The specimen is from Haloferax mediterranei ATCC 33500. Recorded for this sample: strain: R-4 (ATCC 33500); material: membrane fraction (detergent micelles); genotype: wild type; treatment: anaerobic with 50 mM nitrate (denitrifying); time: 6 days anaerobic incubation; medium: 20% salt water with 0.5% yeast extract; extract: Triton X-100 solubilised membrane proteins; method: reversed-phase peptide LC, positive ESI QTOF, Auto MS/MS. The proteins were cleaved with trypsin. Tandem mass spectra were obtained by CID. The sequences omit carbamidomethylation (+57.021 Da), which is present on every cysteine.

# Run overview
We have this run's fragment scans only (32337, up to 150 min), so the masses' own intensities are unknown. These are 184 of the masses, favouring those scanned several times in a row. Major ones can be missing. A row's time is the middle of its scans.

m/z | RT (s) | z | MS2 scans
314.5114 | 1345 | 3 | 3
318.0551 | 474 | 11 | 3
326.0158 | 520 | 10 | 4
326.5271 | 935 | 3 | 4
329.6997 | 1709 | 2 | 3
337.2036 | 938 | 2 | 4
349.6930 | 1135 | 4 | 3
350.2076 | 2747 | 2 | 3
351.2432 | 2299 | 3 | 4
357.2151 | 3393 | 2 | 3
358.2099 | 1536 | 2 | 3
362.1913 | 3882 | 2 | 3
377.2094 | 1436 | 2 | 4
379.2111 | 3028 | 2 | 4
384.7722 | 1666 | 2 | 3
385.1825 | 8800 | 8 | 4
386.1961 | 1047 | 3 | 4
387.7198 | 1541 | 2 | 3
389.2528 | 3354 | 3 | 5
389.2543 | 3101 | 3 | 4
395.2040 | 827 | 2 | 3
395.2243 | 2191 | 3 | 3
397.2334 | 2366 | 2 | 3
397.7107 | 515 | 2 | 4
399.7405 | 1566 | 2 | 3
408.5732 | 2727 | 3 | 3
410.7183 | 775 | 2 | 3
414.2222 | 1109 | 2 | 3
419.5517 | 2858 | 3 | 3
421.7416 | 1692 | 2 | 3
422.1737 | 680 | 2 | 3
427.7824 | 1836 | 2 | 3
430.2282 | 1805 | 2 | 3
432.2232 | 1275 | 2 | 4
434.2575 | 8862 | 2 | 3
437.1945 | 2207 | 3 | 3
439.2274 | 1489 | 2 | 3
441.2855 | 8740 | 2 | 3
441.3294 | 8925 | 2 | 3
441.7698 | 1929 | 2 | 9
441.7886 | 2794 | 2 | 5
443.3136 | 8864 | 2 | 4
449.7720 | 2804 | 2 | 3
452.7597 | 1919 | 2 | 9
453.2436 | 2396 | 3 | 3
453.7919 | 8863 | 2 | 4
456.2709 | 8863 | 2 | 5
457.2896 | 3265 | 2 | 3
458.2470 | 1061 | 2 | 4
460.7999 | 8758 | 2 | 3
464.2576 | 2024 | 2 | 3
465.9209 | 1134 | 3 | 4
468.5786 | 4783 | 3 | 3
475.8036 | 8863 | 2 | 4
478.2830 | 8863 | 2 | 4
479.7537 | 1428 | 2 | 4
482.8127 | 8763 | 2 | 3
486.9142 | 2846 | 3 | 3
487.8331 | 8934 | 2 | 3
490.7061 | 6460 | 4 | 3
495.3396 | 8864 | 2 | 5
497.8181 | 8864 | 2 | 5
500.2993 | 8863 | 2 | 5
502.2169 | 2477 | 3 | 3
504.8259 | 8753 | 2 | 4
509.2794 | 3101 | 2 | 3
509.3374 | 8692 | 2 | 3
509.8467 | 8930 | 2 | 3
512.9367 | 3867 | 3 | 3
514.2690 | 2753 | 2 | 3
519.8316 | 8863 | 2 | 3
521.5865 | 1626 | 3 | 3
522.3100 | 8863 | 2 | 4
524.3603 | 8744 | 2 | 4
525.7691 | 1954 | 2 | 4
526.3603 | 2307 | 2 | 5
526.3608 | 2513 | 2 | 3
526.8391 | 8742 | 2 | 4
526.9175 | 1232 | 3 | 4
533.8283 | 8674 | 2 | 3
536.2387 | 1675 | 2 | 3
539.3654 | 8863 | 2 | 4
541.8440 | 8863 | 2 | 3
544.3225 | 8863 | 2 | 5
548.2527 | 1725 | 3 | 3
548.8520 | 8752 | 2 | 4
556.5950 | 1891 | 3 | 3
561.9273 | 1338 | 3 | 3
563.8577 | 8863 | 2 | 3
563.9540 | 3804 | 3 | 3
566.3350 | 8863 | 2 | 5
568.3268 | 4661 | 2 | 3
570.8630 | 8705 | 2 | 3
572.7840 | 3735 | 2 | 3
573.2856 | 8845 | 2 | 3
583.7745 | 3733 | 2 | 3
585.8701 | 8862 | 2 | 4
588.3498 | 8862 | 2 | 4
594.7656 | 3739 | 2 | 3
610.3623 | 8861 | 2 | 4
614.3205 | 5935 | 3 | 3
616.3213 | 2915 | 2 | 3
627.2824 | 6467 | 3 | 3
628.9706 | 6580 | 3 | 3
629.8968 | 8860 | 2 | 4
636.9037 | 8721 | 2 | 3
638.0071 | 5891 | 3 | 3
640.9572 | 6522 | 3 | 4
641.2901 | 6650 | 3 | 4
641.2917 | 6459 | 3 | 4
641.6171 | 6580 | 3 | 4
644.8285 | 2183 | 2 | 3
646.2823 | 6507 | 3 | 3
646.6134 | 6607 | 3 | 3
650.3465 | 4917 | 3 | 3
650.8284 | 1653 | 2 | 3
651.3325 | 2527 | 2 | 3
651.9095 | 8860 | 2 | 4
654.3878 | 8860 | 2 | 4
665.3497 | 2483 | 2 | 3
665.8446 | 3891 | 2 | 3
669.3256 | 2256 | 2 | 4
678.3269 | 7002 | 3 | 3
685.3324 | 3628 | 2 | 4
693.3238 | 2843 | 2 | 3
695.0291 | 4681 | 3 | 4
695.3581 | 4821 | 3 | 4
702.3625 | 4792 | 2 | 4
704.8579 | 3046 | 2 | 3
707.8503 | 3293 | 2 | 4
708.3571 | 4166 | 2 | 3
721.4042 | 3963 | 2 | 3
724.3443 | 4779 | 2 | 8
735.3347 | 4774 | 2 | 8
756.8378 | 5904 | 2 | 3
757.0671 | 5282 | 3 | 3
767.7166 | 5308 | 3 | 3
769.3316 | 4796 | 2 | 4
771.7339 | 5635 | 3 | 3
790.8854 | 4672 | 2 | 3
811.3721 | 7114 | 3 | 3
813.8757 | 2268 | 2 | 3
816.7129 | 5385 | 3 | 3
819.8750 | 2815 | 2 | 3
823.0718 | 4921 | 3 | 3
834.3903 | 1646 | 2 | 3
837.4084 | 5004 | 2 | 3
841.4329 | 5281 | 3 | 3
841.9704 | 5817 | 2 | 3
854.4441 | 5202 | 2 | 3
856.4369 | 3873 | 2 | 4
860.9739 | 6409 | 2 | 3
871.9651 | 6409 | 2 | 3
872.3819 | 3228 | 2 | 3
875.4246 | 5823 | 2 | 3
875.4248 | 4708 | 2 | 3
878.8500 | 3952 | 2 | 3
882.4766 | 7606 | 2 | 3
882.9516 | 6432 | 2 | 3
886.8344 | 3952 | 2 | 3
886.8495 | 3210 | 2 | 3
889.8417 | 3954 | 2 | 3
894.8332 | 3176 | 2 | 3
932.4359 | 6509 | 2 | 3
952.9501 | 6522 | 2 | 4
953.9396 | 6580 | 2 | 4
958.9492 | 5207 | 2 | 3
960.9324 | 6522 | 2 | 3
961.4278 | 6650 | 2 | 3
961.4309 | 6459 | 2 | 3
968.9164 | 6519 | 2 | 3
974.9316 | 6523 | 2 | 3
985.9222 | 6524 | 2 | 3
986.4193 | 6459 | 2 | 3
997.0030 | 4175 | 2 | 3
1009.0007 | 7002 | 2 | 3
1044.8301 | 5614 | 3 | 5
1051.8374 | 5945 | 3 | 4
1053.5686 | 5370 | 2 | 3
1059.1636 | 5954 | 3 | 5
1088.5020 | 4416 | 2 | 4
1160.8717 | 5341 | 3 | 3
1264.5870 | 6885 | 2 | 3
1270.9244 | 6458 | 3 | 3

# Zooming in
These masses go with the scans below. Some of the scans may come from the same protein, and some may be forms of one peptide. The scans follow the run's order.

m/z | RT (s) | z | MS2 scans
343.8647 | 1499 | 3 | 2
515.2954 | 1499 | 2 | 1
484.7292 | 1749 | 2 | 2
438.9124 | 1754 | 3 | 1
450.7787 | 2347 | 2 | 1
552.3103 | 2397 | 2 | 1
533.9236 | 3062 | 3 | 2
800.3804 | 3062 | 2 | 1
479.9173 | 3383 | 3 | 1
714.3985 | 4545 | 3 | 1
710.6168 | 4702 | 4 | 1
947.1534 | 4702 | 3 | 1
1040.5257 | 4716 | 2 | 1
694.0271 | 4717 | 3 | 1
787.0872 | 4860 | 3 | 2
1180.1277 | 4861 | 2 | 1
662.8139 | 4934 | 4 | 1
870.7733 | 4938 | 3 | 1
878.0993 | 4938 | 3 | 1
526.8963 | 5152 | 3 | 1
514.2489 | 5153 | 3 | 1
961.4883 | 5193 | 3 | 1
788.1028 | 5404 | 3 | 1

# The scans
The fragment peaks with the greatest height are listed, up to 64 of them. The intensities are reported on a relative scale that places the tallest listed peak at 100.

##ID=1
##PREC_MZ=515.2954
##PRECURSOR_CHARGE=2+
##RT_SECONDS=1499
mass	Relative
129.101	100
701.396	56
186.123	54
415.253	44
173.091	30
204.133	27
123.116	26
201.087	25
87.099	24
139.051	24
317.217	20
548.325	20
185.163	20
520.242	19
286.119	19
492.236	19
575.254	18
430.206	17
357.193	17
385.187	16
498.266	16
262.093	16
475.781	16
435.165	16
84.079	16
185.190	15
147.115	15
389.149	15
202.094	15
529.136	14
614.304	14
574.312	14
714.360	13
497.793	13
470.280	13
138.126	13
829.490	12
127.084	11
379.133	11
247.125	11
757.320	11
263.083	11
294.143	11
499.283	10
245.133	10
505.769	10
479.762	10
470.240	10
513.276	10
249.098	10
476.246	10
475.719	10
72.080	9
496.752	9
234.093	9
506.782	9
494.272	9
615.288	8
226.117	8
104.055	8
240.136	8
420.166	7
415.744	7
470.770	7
Possible peptides:
1. AEKPGMVIGK: 90%
Source protein: Small ribosomal subunit protein uS3 (rps3P, I3R7Q3)
Labelled peaks: imm(V) (72.080), imm(M) (104.055), y1-18 (129.101), y1 (147.115), a2 (173.091), y2-18 (186.123), b2 (201.087), y2 (204.133), int. PGM (286.119), y3 (317.217), int. PGMV (385.187), y8^2+ (415.253), y9-18^2+ (470.770), precursor-17^2+ (506.782), b6 (614.304), y7 (701.396), y8 (829.490)

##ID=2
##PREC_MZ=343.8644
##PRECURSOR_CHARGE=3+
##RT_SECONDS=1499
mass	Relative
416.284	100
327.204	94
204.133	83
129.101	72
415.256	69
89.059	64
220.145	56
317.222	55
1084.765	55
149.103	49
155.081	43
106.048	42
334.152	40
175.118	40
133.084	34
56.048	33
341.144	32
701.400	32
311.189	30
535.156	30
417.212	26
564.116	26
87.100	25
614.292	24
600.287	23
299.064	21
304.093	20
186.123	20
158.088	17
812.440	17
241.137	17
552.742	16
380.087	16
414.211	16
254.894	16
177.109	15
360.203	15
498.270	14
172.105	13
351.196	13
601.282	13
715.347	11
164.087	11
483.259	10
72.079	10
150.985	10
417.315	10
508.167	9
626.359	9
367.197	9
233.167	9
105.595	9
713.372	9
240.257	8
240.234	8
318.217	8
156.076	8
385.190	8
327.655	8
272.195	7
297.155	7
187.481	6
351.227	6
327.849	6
Same neutral mass as scan 1, at another charge and at about the same time. Shared peaks include scan 1's b6, y2, y3, y7 and y8^2+.
Possible peptides:
1. AEKPGMVIGK: 99%
Source protein: Small ribosomal subunit protein uS3 (rps3P, I3R7Q3)
Labelled peaks: imm(V) (72.079), y1-18 (129.101), y2-18 (186.123), y2 (204.133), y3 (317.222), int. PGMV (385.190), y8^2+ (415.256), y4 (416.284), b5 (483.259), b6 (614.292), y7 (701.400), b7 (713.372)

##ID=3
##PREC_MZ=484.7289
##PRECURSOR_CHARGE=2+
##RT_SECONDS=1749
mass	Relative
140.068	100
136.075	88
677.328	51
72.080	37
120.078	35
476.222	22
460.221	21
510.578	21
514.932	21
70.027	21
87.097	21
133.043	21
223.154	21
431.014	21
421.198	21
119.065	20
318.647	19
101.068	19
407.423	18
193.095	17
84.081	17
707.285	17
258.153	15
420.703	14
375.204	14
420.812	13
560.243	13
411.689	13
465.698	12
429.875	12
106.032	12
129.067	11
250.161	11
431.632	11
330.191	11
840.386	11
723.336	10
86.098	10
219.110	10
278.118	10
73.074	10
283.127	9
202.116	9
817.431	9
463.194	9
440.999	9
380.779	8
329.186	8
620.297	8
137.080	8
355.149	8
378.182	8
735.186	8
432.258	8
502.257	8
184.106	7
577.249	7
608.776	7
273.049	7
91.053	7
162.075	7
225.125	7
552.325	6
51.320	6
Possible peptides:
1. AGYGGMDVAK: 90%
Source protein: Small ribosomal subunit protein uS3 (rps3P, I3R7Q3)
Labelled peaks: imm(V) (72.080), imm(K-17) (84.081), b2 (129.067), imm(Y) (136.075), imm(Y) isotope (137.080), y8-18^2+ (411.689), y8^2+ (420.703), precursor-17^2+ (476.222), y6 (620.297), y7 (677.328), y8 (840.386)

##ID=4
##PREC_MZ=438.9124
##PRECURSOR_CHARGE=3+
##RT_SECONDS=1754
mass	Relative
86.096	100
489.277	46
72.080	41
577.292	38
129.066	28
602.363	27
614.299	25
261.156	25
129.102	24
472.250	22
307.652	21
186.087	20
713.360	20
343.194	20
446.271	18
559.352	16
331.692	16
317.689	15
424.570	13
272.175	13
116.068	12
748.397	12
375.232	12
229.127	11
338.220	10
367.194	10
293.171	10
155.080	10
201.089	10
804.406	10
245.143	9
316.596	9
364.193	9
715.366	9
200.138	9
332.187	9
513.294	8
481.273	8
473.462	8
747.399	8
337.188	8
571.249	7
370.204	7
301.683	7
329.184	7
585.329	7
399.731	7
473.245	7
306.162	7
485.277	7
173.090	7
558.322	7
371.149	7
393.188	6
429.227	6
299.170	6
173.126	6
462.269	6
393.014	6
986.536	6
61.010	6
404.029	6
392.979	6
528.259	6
Relative to scan 1, this peptide measures about 285.14 Da heavier. Recurring here: that scan's b2 and b6. Shifted by that mass: scan 1's y2 to 489.277 (y5 here), y3 to 602.363 (y6 here), y7 to 986.536 (y10 here).
Possible peptides:
1. AEKPGMVIGK[Carbamyl]GGK: 90%
Source protein: Small ribosomal subunit protein uS3 (rps3P, I3R7Q3)
Labelled peaks: imm(V) (72.080), imm(L/I) (86.096), y1-18 (129.102), int. PG (155.080), a2 (173.090), b2 (201.089), y5^2+ (245.143), y3 (261.156), y6-17^2+ (293.171), y6^2+ (301.683), b6^2+ (307.652), b3 (329.184), y5-17 (472.250), y5 (489.277), y6-17 (585.329), y6 (602.363), b6 (614.299), b7 (713.360), y10 (986.536)

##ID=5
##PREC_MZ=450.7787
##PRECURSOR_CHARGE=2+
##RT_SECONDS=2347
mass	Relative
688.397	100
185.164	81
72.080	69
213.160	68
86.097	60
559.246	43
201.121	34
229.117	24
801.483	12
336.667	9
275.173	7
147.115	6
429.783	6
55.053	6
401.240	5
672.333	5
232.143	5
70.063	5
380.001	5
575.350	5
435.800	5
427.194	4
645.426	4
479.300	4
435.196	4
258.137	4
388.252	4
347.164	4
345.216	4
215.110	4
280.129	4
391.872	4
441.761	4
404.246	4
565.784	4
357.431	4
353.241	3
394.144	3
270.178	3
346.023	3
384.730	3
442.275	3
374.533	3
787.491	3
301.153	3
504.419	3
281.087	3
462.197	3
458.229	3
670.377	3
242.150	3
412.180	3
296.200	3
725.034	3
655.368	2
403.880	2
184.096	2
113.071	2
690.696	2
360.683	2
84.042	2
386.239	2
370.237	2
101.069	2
Possible peptides:
1. VLGSGVLQK: 98%
Source protein: Large ribosomal subunit protein eL18 (rpl18A, I3R8A5)
Labelled peaks: imm(V) (72.080), imm(L/I) (86.097), y1 (147.115), a2 (185.164), b2 (213.160), int. LQ (242.150), b3 (270.178), y2 (275.173), y3 (388.252), y8^2+ (401.240), precursor-17^2+ (442.275), y7-18 (670.377), y7 (688.397), y8 (801.483)

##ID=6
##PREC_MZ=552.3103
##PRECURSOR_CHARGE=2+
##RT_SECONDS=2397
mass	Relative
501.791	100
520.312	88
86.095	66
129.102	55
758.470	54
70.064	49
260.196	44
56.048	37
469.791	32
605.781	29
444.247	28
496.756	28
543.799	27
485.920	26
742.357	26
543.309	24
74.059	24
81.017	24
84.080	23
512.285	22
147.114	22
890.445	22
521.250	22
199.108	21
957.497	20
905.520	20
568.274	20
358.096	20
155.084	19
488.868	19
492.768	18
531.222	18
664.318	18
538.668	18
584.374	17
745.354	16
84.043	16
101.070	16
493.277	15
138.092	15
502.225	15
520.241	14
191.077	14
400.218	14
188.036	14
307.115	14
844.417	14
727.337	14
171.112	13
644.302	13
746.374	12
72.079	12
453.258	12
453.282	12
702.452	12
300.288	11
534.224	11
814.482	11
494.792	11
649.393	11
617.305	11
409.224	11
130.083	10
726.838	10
Possible peptides:
1. TPM[Oxidation]GTQIVLK: 99%
Source protein: Small ribosomal subunit protein uS3 (rps3P, I3R7Q3)
Labelled peaks: imm(P) (70.064), imm(V) (72.079), a1 (74.059), imm(K-17) (84.080), imm(L/I) (86.095), imm(Q) (101.070), y1-18 (129.102), y1 (147.114), a2 (171.112), b2 (199.108), y2 (260.196), int. GTQI (400.218), y8-18^2+ (444.247), y8^2+ (453.258), y9-17^2+ (493.277), y9^2+ (501.791), precursor-64^2+ (520.312), int. PM[Oxidation]GTQ (531.222), precursor-18^2+ (543.309), precursor-17^2+ (543.799), b6-64 (568.274), int. PM[Oxidation]GTQI (644.302), b7-18 (727.337), b7 (745.354), y7 (758.470), b8 (844.417), y8 (905.520), b9 (957.497)

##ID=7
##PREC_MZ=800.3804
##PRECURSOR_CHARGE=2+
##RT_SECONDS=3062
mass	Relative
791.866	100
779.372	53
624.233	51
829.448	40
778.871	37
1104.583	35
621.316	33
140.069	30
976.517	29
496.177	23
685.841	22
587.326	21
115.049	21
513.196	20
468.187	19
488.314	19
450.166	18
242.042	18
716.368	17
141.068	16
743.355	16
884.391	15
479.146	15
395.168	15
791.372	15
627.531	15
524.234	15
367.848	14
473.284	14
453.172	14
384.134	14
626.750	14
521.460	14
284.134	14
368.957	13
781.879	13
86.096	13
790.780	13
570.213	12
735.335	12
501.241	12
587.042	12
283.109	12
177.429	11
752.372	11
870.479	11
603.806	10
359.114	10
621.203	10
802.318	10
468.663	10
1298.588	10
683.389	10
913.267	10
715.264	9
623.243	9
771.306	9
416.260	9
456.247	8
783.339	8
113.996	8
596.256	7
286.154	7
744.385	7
Possible peptides:
1. [Carbamyl]-ADEHQFIENGLQR: 85%
Source protein: Small ribosomal subunit protein uS3 (rps3P, I3R7Q3)
Labelled peaks: imm(L/I) (86.096), b1 (115.049), y2-17 (286.154), b3 (359.114), int. EHQ (395.168), y3 (416.260), y4 (473.284), b4 (496.177), y5 (587.326), y10^2+ (621.316), b5 (624.233), y11^2+ (685.841), y6 (716.368), y12^2+ (743.355), b6 (771.306), precursor-18^2+ (791.372), precursor-17^2+ (791.866), y7 (829.448), b7 (884.391), y8 (976.517), y9 (1104.583)

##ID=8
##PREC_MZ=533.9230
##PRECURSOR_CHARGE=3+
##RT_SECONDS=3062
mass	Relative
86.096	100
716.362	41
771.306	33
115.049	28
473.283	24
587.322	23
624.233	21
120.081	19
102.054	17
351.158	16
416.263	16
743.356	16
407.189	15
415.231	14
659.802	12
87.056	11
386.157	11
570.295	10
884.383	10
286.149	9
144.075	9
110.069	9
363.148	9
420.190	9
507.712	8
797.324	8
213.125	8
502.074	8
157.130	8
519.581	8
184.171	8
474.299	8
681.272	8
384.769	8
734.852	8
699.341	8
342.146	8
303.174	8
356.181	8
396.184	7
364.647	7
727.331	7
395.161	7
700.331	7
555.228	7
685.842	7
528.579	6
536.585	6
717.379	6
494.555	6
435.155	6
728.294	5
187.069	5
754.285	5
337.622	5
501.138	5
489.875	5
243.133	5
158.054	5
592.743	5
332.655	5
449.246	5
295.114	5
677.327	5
The same neutral mass as scan 7, in a different charge state and at about the same time. Shared peaks include scan 7's b6, b7, y3, y4, y5, y6, y11^2+ and y12^2+.
Possible peptides:
1. [Carbamyl]-ADEHQFIENGLQR: 80%
Source protein: Small ribosomal subunit protein uS3 (rps3P, I3R7Q3), if the peptide is right
Labelled peaks: imm(L/I) (86.096), a1 (87.056), imm(E) (102.054), imm(H) (110.069), b1 (115.049), imm(F) (120.081), int. IE (243.133), y2-17 (286.149), y2 (303.174), b6^2+ (386.157), y7^2+ (415.231), y3 (416.263), y4 (473.283), b9-18^2+ (555.228), y5-17 (570.295), y5 (587.322), b10^2+ (592.743), b5 (624.233), y11-17^2+ (677.327), y11^2+ (685.842), y6-17 (699.341), y6 (716.362), y12-17^2+ (734.852), y12^2+ (743.356), b6-17 (754.285), b6 (771.306), b7 (884.383)

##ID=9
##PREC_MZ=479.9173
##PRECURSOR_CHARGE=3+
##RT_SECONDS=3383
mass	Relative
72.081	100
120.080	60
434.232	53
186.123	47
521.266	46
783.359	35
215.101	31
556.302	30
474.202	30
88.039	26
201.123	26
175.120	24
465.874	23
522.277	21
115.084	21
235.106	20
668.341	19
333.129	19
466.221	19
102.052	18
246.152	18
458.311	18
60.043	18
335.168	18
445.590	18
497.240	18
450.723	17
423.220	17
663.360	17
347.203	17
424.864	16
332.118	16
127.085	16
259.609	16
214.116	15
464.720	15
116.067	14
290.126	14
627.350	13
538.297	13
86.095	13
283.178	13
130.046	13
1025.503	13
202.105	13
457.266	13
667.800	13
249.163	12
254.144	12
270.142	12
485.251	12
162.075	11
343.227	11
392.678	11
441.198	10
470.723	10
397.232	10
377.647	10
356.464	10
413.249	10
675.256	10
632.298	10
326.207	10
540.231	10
Possible peptides:
1. NVTVAAVDFSSTAR: 99%
Source protein: Large ribosomal subunit protein eL18 (rpl18A, I3R8A5)
Labelled peaks: imm(S) (60.043), imm(V) (72.081), imm(D) (88.039), imm(F) (120.080), y1 (175.120), a2 (186.123), b2 (214.116), y2 (246.152), y3 (347.203), y4 (434.232), y5 (521.266), b6-18 (538.297), b6 (556.302), y6 (668.341), y7 (783.359)

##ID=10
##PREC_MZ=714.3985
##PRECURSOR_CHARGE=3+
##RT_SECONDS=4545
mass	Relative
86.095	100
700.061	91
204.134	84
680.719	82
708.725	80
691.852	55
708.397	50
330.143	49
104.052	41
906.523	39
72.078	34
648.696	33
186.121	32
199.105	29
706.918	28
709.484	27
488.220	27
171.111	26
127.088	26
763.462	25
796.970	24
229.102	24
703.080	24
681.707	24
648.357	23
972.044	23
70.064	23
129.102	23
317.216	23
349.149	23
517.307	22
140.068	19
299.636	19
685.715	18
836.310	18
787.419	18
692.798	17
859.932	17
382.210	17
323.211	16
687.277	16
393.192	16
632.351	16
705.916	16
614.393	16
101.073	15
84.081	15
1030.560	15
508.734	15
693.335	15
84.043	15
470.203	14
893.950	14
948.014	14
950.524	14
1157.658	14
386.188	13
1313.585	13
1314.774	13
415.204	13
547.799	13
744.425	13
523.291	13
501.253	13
Possible peptides:
1. TPMGTQIVLKAEK[Carbamyl]PGMVIGK: 15%
2. TPMGTQIVLK[Carbamyl]AEKPGMVIGK: 15%
Same sequence; the site is what is uncertain.
Source protein: Small ribosomal subunit protein uS3 (rps3P, I3R7Q3), if the peptide is right
Labelled peaks (best match): imm(P) (70.064), imm(E-18) (84.043), imm(K-17) (84.081), imm(L/I) (86.095), imm(M) (104.052), y1-18 (129.102), a2 (171.111), y2-18 (186.121), b2 (199.105), y2 (204.134), y3 (317.216), b3 (330.143), b5-18 (470.203), b5 (488.220), y19^3+ (680.719), y13^2+ (706.918), precursor-18^3+ (708.397), precursor-17^3+ (708.725), y14^2+ (763.462), y17^2+ (906.523), y18^2+ (972.044)

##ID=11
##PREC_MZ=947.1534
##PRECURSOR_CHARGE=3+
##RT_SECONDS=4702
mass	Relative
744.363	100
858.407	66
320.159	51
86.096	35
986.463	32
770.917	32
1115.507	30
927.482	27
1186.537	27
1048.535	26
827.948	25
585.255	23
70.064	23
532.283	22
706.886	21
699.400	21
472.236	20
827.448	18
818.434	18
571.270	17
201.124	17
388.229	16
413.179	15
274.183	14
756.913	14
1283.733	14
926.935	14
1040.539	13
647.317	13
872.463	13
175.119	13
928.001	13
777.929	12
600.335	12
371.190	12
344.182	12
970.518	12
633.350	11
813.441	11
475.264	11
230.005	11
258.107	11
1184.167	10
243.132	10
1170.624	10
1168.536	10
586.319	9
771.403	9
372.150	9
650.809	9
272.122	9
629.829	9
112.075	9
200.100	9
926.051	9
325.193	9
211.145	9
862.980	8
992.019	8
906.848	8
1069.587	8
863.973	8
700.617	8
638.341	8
Possible peptides:
1. TKIEQVGDVVTLEQLAEQNPDGSNVR: 99%
Source protein: Large ribosomal subunit protein eL18 (rpl18A, I3R8A5)
Labelled peaks: imm(P) (70.064), imm(L/I) (86.096), y1 (175.119), int. VT (201.124), int. IE (243.132), int. EQ (258.107), int. VGD (272.122), y2 (274.183), int. TLE (344.182), int. IEQ (371.190), int. EQN (372.150), y3 (388.229), int. TLEQ (472.236), y4 (475.264), y5 (532.283), y11-17^2+ (585.255), b5 (600.335), b12-18^2+ (633.350), y6 (647.317), b6 (699.400), b13^2+ (706.886), y7 (744.363), b14^2+ (770.917), b15^2+ (827.448), b15^2+ isotope (827.948), y8 (858.407), b16^2+ (862.980), b17^2+ (927.482), b9 (970.518), y9 (986.463), b19^2+ (1048.535), b10 (1069.587), y10 (1115.507), y11-18 (1168.536), b11 (1170.624), y11 (1186.537), b12 (1283.733)

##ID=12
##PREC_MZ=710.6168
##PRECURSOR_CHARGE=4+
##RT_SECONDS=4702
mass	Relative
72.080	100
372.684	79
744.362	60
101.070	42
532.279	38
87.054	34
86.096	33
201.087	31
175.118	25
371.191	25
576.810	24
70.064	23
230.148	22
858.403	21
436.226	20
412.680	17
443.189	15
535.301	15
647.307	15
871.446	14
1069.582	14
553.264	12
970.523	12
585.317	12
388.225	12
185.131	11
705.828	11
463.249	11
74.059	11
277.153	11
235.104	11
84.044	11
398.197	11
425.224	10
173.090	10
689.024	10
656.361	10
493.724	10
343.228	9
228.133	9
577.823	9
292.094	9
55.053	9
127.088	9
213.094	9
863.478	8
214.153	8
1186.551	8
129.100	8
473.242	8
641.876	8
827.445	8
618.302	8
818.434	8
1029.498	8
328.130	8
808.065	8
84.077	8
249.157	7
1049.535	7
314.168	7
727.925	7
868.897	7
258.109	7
Same neutral mass as scan 11, at another charge and at about the same time. Recurring here: that scan's b15^2+, y1, y3, y5, y6, y7, y8 and y11.
Possible peptides:
1. TKIEQVGDVVTLEQLAEQNPDGSNVR: 90%
Source protein: Large ribosomal subunit protein eL18 (rpl18A, I3R8A5)
Labelled peaks: imm(P) (70.064), imm(V) (72.080), a1 (74.059), imm(E-18) (84.044), imm(L/I) (86.096), imm(N) (87.054), imm(Q) (101.070), int. AE-28 (173.090), y1 (175.118), int. AE (201.087), b4-17^2+ (228.133), b2 (230.148), int. EQ (258.109), int. DVV (314.168), b3 (343.228), int. IEQ (371.191), y7^2+ (372.684), y3 (388.225), b8^2+ (436.226), int. AEQN (443.189), y9^2+ (493.724), y5 (532.279), b10^2+ (535.301), b11-18^2+ (576.810), y6 (647.307), y13-17^2+ (705.828), y7 (744.362), b15-18^2+ (818.434), b15^2+ (827.445), y8 (858.403), b8 (871.446), b9 (970.523), b10 (1069.582), y11 (1186.551)

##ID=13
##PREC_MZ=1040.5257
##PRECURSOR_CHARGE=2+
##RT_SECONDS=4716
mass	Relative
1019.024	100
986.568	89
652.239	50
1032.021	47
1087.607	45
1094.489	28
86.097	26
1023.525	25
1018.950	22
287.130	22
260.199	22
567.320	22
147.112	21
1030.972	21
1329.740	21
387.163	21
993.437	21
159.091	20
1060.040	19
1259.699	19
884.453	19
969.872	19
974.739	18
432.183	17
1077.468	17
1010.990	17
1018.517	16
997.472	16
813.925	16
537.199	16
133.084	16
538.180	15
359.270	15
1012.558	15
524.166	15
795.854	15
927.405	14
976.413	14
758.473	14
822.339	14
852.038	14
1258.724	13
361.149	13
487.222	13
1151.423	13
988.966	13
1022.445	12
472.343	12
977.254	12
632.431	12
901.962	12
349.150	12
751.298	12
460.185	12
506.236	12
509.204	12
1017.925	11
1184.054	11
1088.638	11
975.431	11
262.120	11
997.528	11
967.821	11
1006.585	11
Compared with scan 6, the neutral mass is about 976.43 Da heavier. Shared peaks include that scan's y1, y2 and y7.
Possible peptides:
1. AGYGGMDVAK[Carbamyl]TPMGTQIVLK: 90%
Source protein: Small ribosomal subunit protein uS3 (rps3P, I3R7Q3)
Labelled peaks: imm(L/I) (86.097), y1 (147.112), y2 (260.199), b4 (349.150), y3 (359.270), y4 (472.343), b6 (537.199), b7 (652.239), b8 (751.298), y7 (758.473), b16-18^2+ (795.854), b9 (822.339), b10-18 (975.431), b10-17 (976.413), y9 (986.568), b10 (993.437), precursor-17^2+ (1032.021), b11-17 (1077.468), y10 (1087.607), b11 (1094.489), y11 (1258.724), y12 (1329.740)

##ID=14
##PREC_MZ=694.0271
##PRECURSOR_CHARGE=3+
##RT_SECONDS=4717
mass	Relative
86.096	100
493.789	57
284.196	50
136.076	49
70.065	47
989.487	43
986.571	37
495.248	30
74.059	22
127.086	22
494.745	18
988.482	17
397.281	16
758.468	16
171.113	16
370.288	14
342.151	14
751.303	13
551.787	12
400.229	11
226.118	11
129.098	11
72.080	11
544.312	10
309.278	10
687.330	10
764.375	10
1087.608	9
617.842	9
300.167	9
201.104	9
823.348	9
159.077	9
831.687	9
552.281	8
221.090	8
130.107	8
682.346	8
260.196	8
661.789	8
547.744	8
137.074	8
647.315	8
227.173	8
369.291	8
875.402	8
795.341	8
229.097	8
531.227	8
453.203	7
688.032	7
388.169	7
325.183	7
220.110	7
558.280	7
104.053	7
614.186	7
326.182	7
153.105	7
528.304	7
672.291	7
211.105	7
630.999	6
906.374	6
Possible peptides:
1. AGYGGMDVAK[Carbamyl]TPMGTQIVLK: 40%
Source protein: Small ribosomal subunit protein uS3 (rps3P, I3R7Q3), if the peptide is right
Labelled peaks: imm(P) (70.065), imm(V) (72.080), y1^2+ (74.059), imm(L/I) (86.096), imm(M) (104.053), imm(Y) (136.076), int. GT (159.077), int. VA (171.113), int. PM-28 (201.104), int. GY (221.090), int. PM (229.097), y2 (260.196), y9^2+ (493.789), y10^2+ (544.312), b11^2+ (547.744), b13^2+ (661.789), precursor-18^3+ (688.032), b8 (751.303), y7 (758.468), y9 (986.571), y10 (1087.608)

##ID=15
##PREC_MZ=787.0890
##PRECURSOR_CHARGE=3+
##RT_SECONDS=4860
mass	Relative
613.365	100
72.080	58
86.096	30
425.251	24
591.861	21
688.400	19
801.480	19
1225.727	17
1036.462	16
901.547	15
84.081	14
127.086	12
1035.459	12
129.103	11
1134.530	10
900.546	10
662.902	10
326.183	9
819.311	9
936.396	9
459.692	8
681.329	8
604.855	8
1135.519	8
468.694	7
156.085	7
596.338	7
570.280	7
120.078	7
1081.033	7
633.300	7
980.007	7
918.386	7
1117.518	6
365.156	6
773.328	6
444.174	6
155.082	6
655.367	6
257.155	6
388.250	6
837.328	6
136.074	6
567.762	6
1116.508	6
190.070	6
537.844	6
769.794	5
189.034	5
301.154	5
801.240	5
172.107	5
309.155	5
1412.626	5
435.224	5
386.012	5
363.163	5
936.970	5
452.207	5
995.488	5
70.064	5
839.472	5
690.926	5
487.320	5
Possible peptides:
1. YAQEDETVVVPGK[Carbamyl]VLGSGVLQK: 40%
Source protein: Large ribosomal subunit protein eL18 (rpl18A, I3R8A5), if the peptide is right
Labelled peaks: imm(P) (70.064), imm(V) (72.080), imm(K-17) (84.081), imm(L/I) (86.096), int. PG-28 (127.086), y1-18 (129.103), imm(Y) (136.074), int. PG (155.082), int. PGK[Carbamyl] (326.183), b3 (363.163), y3 (388.250), int. VPGK[Carbamyl] (425.251), int. AQED (444.174), y4 (487.320), y12-17^2+ (604.855), y12^2+ (613.365), y13^2+ (662.902), y7 (688.400), y8 (801.480), b7-18 (819.311), b7 (837.328), y9 (900.546), b8-18 (918.386), b8 (936.396), b18^2+ (936.970), b9 (1035.459), b10-18 (1116.508), b10-17 (1117.518), b10 (1134.530), y12 (1225.727)

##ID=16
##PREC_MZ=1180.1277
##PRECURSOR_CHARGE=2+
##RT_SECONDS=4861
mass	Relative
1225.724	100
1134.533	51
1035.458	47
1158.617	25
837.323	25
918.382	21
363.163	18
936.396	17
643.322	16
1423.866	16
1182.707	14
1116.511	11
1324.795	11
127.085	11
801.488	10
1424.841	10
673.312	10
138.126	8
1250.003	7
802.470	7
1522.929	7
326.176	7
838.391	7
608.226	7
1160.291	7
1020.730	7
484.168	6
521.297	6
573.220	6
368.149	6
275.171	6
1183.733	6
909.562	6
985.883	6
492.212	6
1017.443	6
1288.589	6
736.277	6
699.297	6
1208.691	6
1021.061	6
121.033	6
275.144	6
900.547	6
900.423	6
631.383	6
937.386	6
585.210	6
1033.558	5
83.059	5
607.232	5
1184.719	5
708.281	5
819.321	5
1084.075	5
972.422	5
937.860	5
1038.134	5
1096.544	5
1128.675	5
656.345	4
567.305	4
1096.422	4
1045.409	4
Possible peptides:
1. YAQEDETVVVPGK[Carbamyl]VLGSGVLQK: 90%
Source protein: Large ribosomal subunit protein eL18 (rpl18A, I3R8A5)
Labelled peaks: y2 (275.171), b3 (363.163), b4 (492.212), b5 (607.232), y6 (631.383), a6 (708.281), b6 (736.277), y8 (801.488), b7-18 (819.321), b7 (837.323), y9 (900.547), b8-18 (918.382), b8 (936.396), b9-18 (1017.443), b9 (1035.458), b10-18 (1116.511), y11 (1128.675), b10 (1134.533), y12-17 (1208.691), y12 (1225.724), b12 (1288.589), y13 (1324.795), y14 (1423.866), y15 (1522.929)

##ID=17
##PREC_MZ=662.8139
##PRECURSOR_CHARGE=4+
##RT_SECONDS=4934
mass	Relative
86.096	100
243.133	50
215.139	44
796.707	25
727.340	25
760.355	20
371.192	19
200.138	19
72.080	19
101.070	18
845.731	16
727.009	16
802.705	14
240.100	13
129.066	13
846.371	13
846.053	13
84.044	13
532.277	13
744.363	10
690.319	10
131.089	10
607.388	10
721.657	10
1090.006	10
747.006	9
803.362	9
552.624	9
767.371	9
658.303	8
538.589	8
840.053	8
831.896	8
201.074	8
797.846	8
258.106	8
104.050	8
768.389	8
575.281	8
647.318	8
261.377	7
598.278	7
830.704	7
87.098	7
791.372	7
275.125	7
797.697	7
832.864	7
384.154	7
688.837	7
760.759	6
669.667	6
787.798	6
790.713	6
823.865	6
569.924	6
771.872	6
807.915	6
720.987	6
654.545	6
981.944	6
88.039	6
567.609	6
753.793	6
Possible peptides:
1. IEQVGDVVTLEQLAEQNPDGSNVR plus a calcium ion in place of two protons (+37.947 Da), site not determined: 40%
Source protein: Large ribosomal subunit protein eL18 (rpl18A, I3R8A5), if the peptide is right
Labelled peaks: imm(V) (72.080), imm(E-18) (84.044), imm(L/I) (86.096), imm(L/I) isotope (87.098), imm(D) (88.039), imm(Q) (101.070), a2 (215.139), b2 (243.133), b3 (371.192), y5 (532.277), y6 (647.318), precursor-18^4+ (658.303), y7-17 (727.340), y7 (744.363), y14^2+ (797.846), y20^2+ (1090.006)

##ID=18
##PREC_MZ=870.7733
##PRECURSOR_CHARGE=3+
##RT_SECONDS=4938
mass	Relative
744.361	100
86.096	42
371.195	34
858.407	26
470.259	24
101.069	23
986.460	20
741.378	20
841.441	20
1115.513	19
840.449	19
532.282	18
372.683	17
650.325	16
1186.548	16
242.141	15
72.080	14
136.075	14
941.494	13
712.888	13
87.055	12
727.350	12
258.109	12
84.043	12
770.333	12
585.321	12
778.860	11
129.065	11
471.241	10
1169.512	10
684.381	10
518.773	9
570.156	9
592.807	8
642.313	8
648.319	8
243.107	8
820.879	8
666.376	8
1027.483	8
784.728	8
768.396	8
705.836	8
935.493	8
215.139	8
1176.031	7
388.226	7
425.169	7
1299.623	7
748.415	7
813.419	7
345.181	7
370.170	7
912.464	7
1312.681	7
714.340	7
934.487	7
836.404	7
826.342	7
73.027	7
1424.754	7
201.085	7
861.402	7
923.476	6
Compared with scan 12, this peptide measures about 229.14 Da lighter. Shared peaks include scan 12's y3, y5, y7, y7^2+, y8 and y11. Shifted by that mass: scan 12's b8 to 642.313 (b6 here), b9 to 741.378 (b7 here), b10 to 840.449 (b8 here).
Possible peptides:
1. IEQVGDVVTLEQLAEQNPDGSNVR: 99%
Source protein: Large ribosomal subunit protein eL18 (rpl18A, I3R8A5)
Labelled peaks: imm(V) (72.080), imm(E-18) (84.043), imm(L/I) (86.096), imm(N) (87.055), imm(Q) (101.069), int. AE (201.085), a2 (215.139), int. QN (243.107), int. EQ (258.109), b3 (371.195), y7^2+ (372.683), y3 (388.226), b4 (470.259), y5 (532.282), b6 (642.313), y12^2+ (650.325), y13-17^2+ (705.836), y13^2+ (714.340), y7-17 (727.350), b7 (741.378), y7 (744.361), y14^2+ (778.860), b8 (840.449), y8 (858.407), b9-18 (923.476), b9 (941.494), y9 (986.460), y10 (1115.513), y11-17 (1169.512), y11 (1186.548), y12 (1299.623), b13 (1424.754)

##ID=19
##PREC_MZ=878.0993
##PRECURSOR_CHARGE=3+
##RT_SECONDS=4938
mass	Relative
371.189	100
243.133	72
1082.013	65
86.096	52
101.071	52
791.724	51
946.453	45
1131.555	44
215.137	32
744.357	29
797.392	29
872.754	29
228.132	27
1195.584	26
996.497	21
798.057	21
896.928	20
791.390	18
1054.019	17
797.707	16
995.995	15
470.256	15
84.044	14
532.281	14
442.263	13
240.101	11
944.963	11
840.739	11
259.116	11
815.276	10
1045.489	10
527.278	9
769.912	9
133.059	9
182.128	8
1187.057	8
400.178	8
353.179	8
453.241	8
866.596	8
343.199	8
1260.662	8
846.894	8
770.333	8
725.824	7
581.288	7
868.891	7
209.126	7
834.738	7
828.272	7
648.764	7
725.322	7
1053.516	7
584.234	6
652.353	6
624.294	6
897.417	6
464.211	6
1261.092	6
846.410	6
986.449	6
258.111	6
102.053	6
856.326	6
Possible peptides:
1. IEQVGDVVTLEQLAEQNPDGSNVR plus a sodium ion in place of a proton (+21.982 Da), site not determined: 40%
Source protein: Large ribosomal subunit protein eL18 (rpl18A, I3R8A5), if the peptide is right
Labelled peaks: imm(E-18) (84.044), imm(L/I) (86.096), imm(Q) (101.071), imm(E) (102.053), a2 (215.137), int. QV (228.132), b2 (243.133), a3 (343.199), b3-18 (353.179), b3 (371.189), int. QVGD (400.178), a4 (442.263), b4-17 (453.241), int. E[Cation:Na]QLA (464.211), b4 (470.256), b5 (527.278), y5 (532.281), b6-18 (624.294), y7 (744.357), y15^2+ (846.410), y16^2+ (896.928), y17^2+ (946.453), y9 (986.449), y18^2+ (995.995), y18^2+ isotope (996.497), y19^2+ (1053.516), y20^2+ (1082.013), y21^2+ (1131.555), y22-17^2+ (1187.057), y22^2+ (1195.584)

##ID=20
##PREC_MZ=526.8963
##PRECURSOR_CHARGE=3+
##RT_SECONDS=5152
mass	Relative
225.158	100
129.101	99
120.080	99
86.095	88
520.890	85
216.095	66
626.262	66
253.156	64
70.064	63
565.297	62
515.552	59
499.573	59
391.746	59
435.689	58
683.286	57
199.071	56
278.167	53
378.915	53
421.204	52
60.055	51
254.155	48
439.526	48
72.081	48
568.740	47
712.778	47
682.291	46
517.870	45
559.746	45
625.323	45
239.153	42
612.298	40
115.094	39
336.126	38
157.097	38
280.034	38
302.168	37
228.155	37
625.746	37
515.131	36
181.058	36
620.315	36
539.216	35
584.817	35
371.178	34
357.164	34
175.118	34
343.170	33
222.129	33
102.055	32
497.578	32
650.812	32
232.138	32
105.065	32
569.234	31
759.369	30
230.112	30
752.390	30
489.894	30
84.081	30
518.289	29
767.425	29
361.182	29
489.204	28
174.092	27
Possible peptides: unassigned

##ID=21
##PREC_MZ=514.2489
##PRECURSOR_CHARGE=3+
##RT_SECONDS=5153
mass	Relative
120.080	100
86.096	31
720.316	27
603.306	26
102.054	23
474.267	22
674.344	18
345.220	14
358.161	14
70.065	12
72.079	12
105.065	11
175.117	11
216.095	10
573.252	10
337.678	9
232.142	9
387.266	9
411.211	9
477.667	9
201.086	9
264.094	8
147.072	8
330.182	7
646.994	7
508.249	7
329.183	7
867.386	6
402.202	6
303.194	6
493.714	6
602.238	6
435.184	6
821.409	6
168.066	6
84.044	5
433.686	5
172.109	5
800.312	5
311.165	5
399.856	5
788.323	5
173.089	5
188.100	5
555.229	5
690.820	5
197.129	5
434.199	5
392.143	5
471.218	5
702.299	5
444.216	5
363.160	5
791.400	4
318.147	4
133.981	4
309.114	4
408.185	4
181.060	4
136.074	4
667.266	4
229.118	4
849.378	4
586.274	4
Possible peptides:
1. SQIDEFFAEELGR: 99%
Source protein: Small ribosomal subunit protein uS3 (rps3P, I3R7Q3)
Labelled peaks: imm(E-18) (84.044), imm(L/I) (86.096), imm(E) (102.054), imm(F) (120.080), y1 (175.117), a2 (188.100), int. AE (201.086), b2 (216.095), int. ID (229.118), y2 (232.142), b3 (329.183), y6^2+ (337.678), y3 (345.220), int. IDE (358.161), int. DEF (392.143), y7-18^2+ (402.202), y7^2+ (411.211), b4 (444.216), y4 (474.267), precursor-18^3+ (508.249), b5 (573.252), y5-17 (586.274), y5 (603.306), y6 (674.344), b6-18 (702.299), b6 (720.316), y7 (821.409), b7-18 (849.378), b7 (867.386)

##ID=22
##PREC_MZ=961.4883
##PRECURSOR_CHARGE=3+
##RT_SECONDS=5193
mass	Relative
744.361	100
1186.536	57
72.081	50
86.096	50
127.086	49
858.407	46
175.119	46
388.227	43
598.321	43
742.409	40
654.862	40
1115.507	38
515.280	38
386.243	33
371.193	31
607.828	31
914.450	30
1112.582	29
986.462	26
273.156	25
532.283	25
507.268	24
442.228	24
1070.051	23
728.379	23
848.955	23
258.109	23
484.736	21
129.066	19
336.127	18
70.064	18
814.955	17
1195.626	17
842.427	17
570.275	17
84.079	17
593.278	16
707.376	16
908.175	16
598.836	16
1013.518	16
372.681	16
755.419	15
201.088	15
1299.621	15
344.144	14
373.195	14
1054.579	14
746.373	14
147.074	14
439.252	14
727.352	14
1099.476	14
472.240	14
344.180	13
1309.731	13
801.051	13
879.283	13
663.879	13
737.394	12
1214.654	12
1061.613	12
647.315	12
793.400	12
Against scan 11, the neutral mass is about 43.00 Da heavier. Recurring here: scan 11's y3, y5, y6, y7, y8, y9, y10 and y11. Moved by the same mass, divided by the ion's charge: scan 11's b6 to 742.409, b9 to 1013.518, b10 to 1112.582, b13^2+ to 728.379, b15^2+ to 848.955.
Possible peptides:
1. TK[Carbamyl]IEQVGDVVTLEQLAEQNPDGSNVR: 55%
2. [Carbamyl]-TKIEQVGDVVTLEQLAEQNPDGSNVR: 35%
Same sequence; the site is what is uncertain.
Source protein: Large ribosomal subunit protein eL18 (rpl18A, I3R8A5)
Labelled peaks (best match): imm(P) (70.064), imm(V) (72.081), imm(L/I) (86.096), y1 (175.119), int. AE (201.088), int. EQ (258.109), b2 (273.156), int. TLE (344.180), int. IEQ (371.193), y7^2+ (372.681), b3 (386.243), y3 (388.227), int. EQLA (442.228), int. TLEQ (472.240), y9-18^2+ (484.736), b9^2+ (507.268), b4 (515.280), y5 (532.283), b11-18^2+ (598.321), y6 (647.315), b12-18^2+ (654.862), b12^2+ (663.879), b13^2+ (728.379), b6 (742.409), y7 (744.361), b15^2+ (848.955), y8 (858.407), b8 (914.450), y9 (986.462), b9 (1013.518), b19^2+ (1070.051), b10 (1112.582), y10 (1115.507), y11 (1186.536), b11-18 (1195.626), y12 (1299.621)

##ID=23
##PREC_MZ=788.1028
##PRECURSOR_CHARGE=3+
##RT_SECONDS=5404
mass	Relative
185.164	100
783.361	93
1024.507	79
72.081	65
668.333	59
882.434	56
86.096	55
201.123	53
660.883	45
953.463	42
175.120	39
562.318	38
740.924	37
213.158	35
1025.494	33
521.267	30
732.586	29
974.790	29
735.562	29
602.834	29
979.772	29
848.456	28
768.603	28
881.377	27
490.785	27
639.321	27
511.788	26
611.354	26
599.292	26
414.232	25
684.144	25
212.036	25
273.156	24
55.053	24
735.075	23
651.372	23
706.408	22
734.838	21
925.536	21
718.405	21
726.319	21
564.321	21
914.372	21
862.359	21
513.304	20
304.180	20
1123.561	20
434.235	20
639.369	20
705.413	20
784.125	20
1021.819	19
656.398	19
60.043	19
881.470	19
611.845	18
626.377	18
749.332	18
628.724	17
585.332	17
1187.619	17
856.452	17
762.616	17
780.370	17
Against scan 9, this peptide measures about 924.56 Da heavier. Recurring here: scan 9's y1, y4, y5, y6 and y7.
Possible peptides:
1. VLGSGVLQK[Carbamyl]NVTVAAVDFSSTAR: 90%
Source protein: Large ribosomal subunit protein eL18 (rpl18A, I3R8A5)
Labelled peaks: imm(S) (60.043), imm(V) (72.081), imm(L/I) (86.096), y1 (175.120), a2 (185.164), int. VT (201.123), b2 (213.158), b5 (414.232), y4 (434.235), b10-17^2+ (511.788), b6 (513.304), y5 (521.267), b12-18^2+ (611.354), b12-17^2+ (611.845), b7 (626.377), b13-18^2+ (660.883), y6 (668.333), b14^2+ (705.413), b15^2+ (740.924), y7 (783.361), y8 (882.434), b9 (925.536), y9 (953.463), y10 (1024.507), y11 (1123.561)

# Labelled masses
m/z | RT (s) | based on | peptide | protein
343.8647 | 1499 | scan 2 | AEKPGMVIGK | rps3P
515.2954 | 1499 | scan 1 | AEKPGMVIGK | rps3P
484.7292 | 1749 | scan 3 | AGYGGMDVAK | rps3P
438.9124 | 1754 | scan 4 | AEKPGMVIGK[Carbamyl]GGK | rps3P
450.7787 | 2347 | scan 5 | VLGSGVLQK | rpl18A
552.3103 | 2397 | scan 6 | TPM[Oxidation]GTQIVLK | rps3P
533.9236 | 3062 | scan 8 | [Carbamyl]-ADEHQFIENGLQR (uncertain) | rps3P, if the peptide is right
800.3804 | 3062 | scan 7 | [Carbamyl]-ADEHQFIENGLQR | rps3P
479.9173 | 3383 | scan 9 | NVTVAAVDFSSTAR | rpl18A
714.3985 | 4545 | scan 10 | TPMGTQIVLKAEK[Carbamyl]PGMVIGK (only a guess) | rps3P, if the peptide is right
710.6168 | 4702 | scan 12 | TKIEQVGDVVTLEQLAEQNPDGSNVR | rpl18A
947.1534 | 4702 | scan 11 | TKIEQVGDVVTLEQLAEQNPDGSNVR | rpl18A
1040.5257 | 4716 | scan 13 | AGYGGMDVAK[Carbamyl]TPMGTQIVLK | rps3P
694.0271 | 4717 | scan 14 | AGYGGMDVAK[Carbamyl]TPMGTQIVLK (only a guess) | rps3P, if the peptide is right
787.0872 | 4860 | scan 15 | YAQEDETVVVPGK[Carbamyl]VLGSGVLQK (only a guess) | rpl18A, if the peptide is right
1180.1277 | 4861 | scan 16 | YAQEDETVVVPGK[Carbamyl]VLGSGVLQK | rpl18A
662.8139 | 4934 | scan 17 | IEQVGDVVTLEQLAEQNPDGSNVR with a calcium ion in place of two protons (+37.947 Da); the site is not settled (only a guess) | rpl18A, if the peptide is right
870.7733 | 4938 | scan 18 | IEQVGDVVTLEQLAEQNPDGSNVR | rpl18A
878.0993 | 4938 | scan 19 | IEQVGDVVTLEQLAEQNPDGSNVR with a sodium ion in place of a proton (+21.982 Da) (unlocalised) (only a guess) | rpl18A, if the peptide is right
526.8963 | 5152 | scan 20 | not assigned | -
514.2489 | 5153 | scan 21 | SQIDEFFAEELGR | rps3P
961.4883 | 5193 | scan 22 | TK[Carbamyl]IEQVGDVVTLEQLAEQNPDGSNVR (site uncertain) | rpl18A
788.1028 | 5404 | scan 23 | VLGSGVLQK[Carbamyl]NVTVAAVDFSSTAR | rpl18A

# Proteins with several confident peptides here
- Scans 1, 2, 3, 4, 6, 7, 13 and 21: 7 peptides of Small ribosomal subunit protein uS3 (rps3P, I3R7Q3). These scans cover residues 2-60 of its 300 residues. Scans 8, 10 and 14 may belong here too.
- Scans 5, 9, 11, 12, 16, 18, 22 and 23: 6 peptides of Large ribosomal subunit protein eL18 (rpl18A, I3R8A5). These scans cover residues 52-113 of its 116 residues. Scans 15, 17 and 19 may belong here too.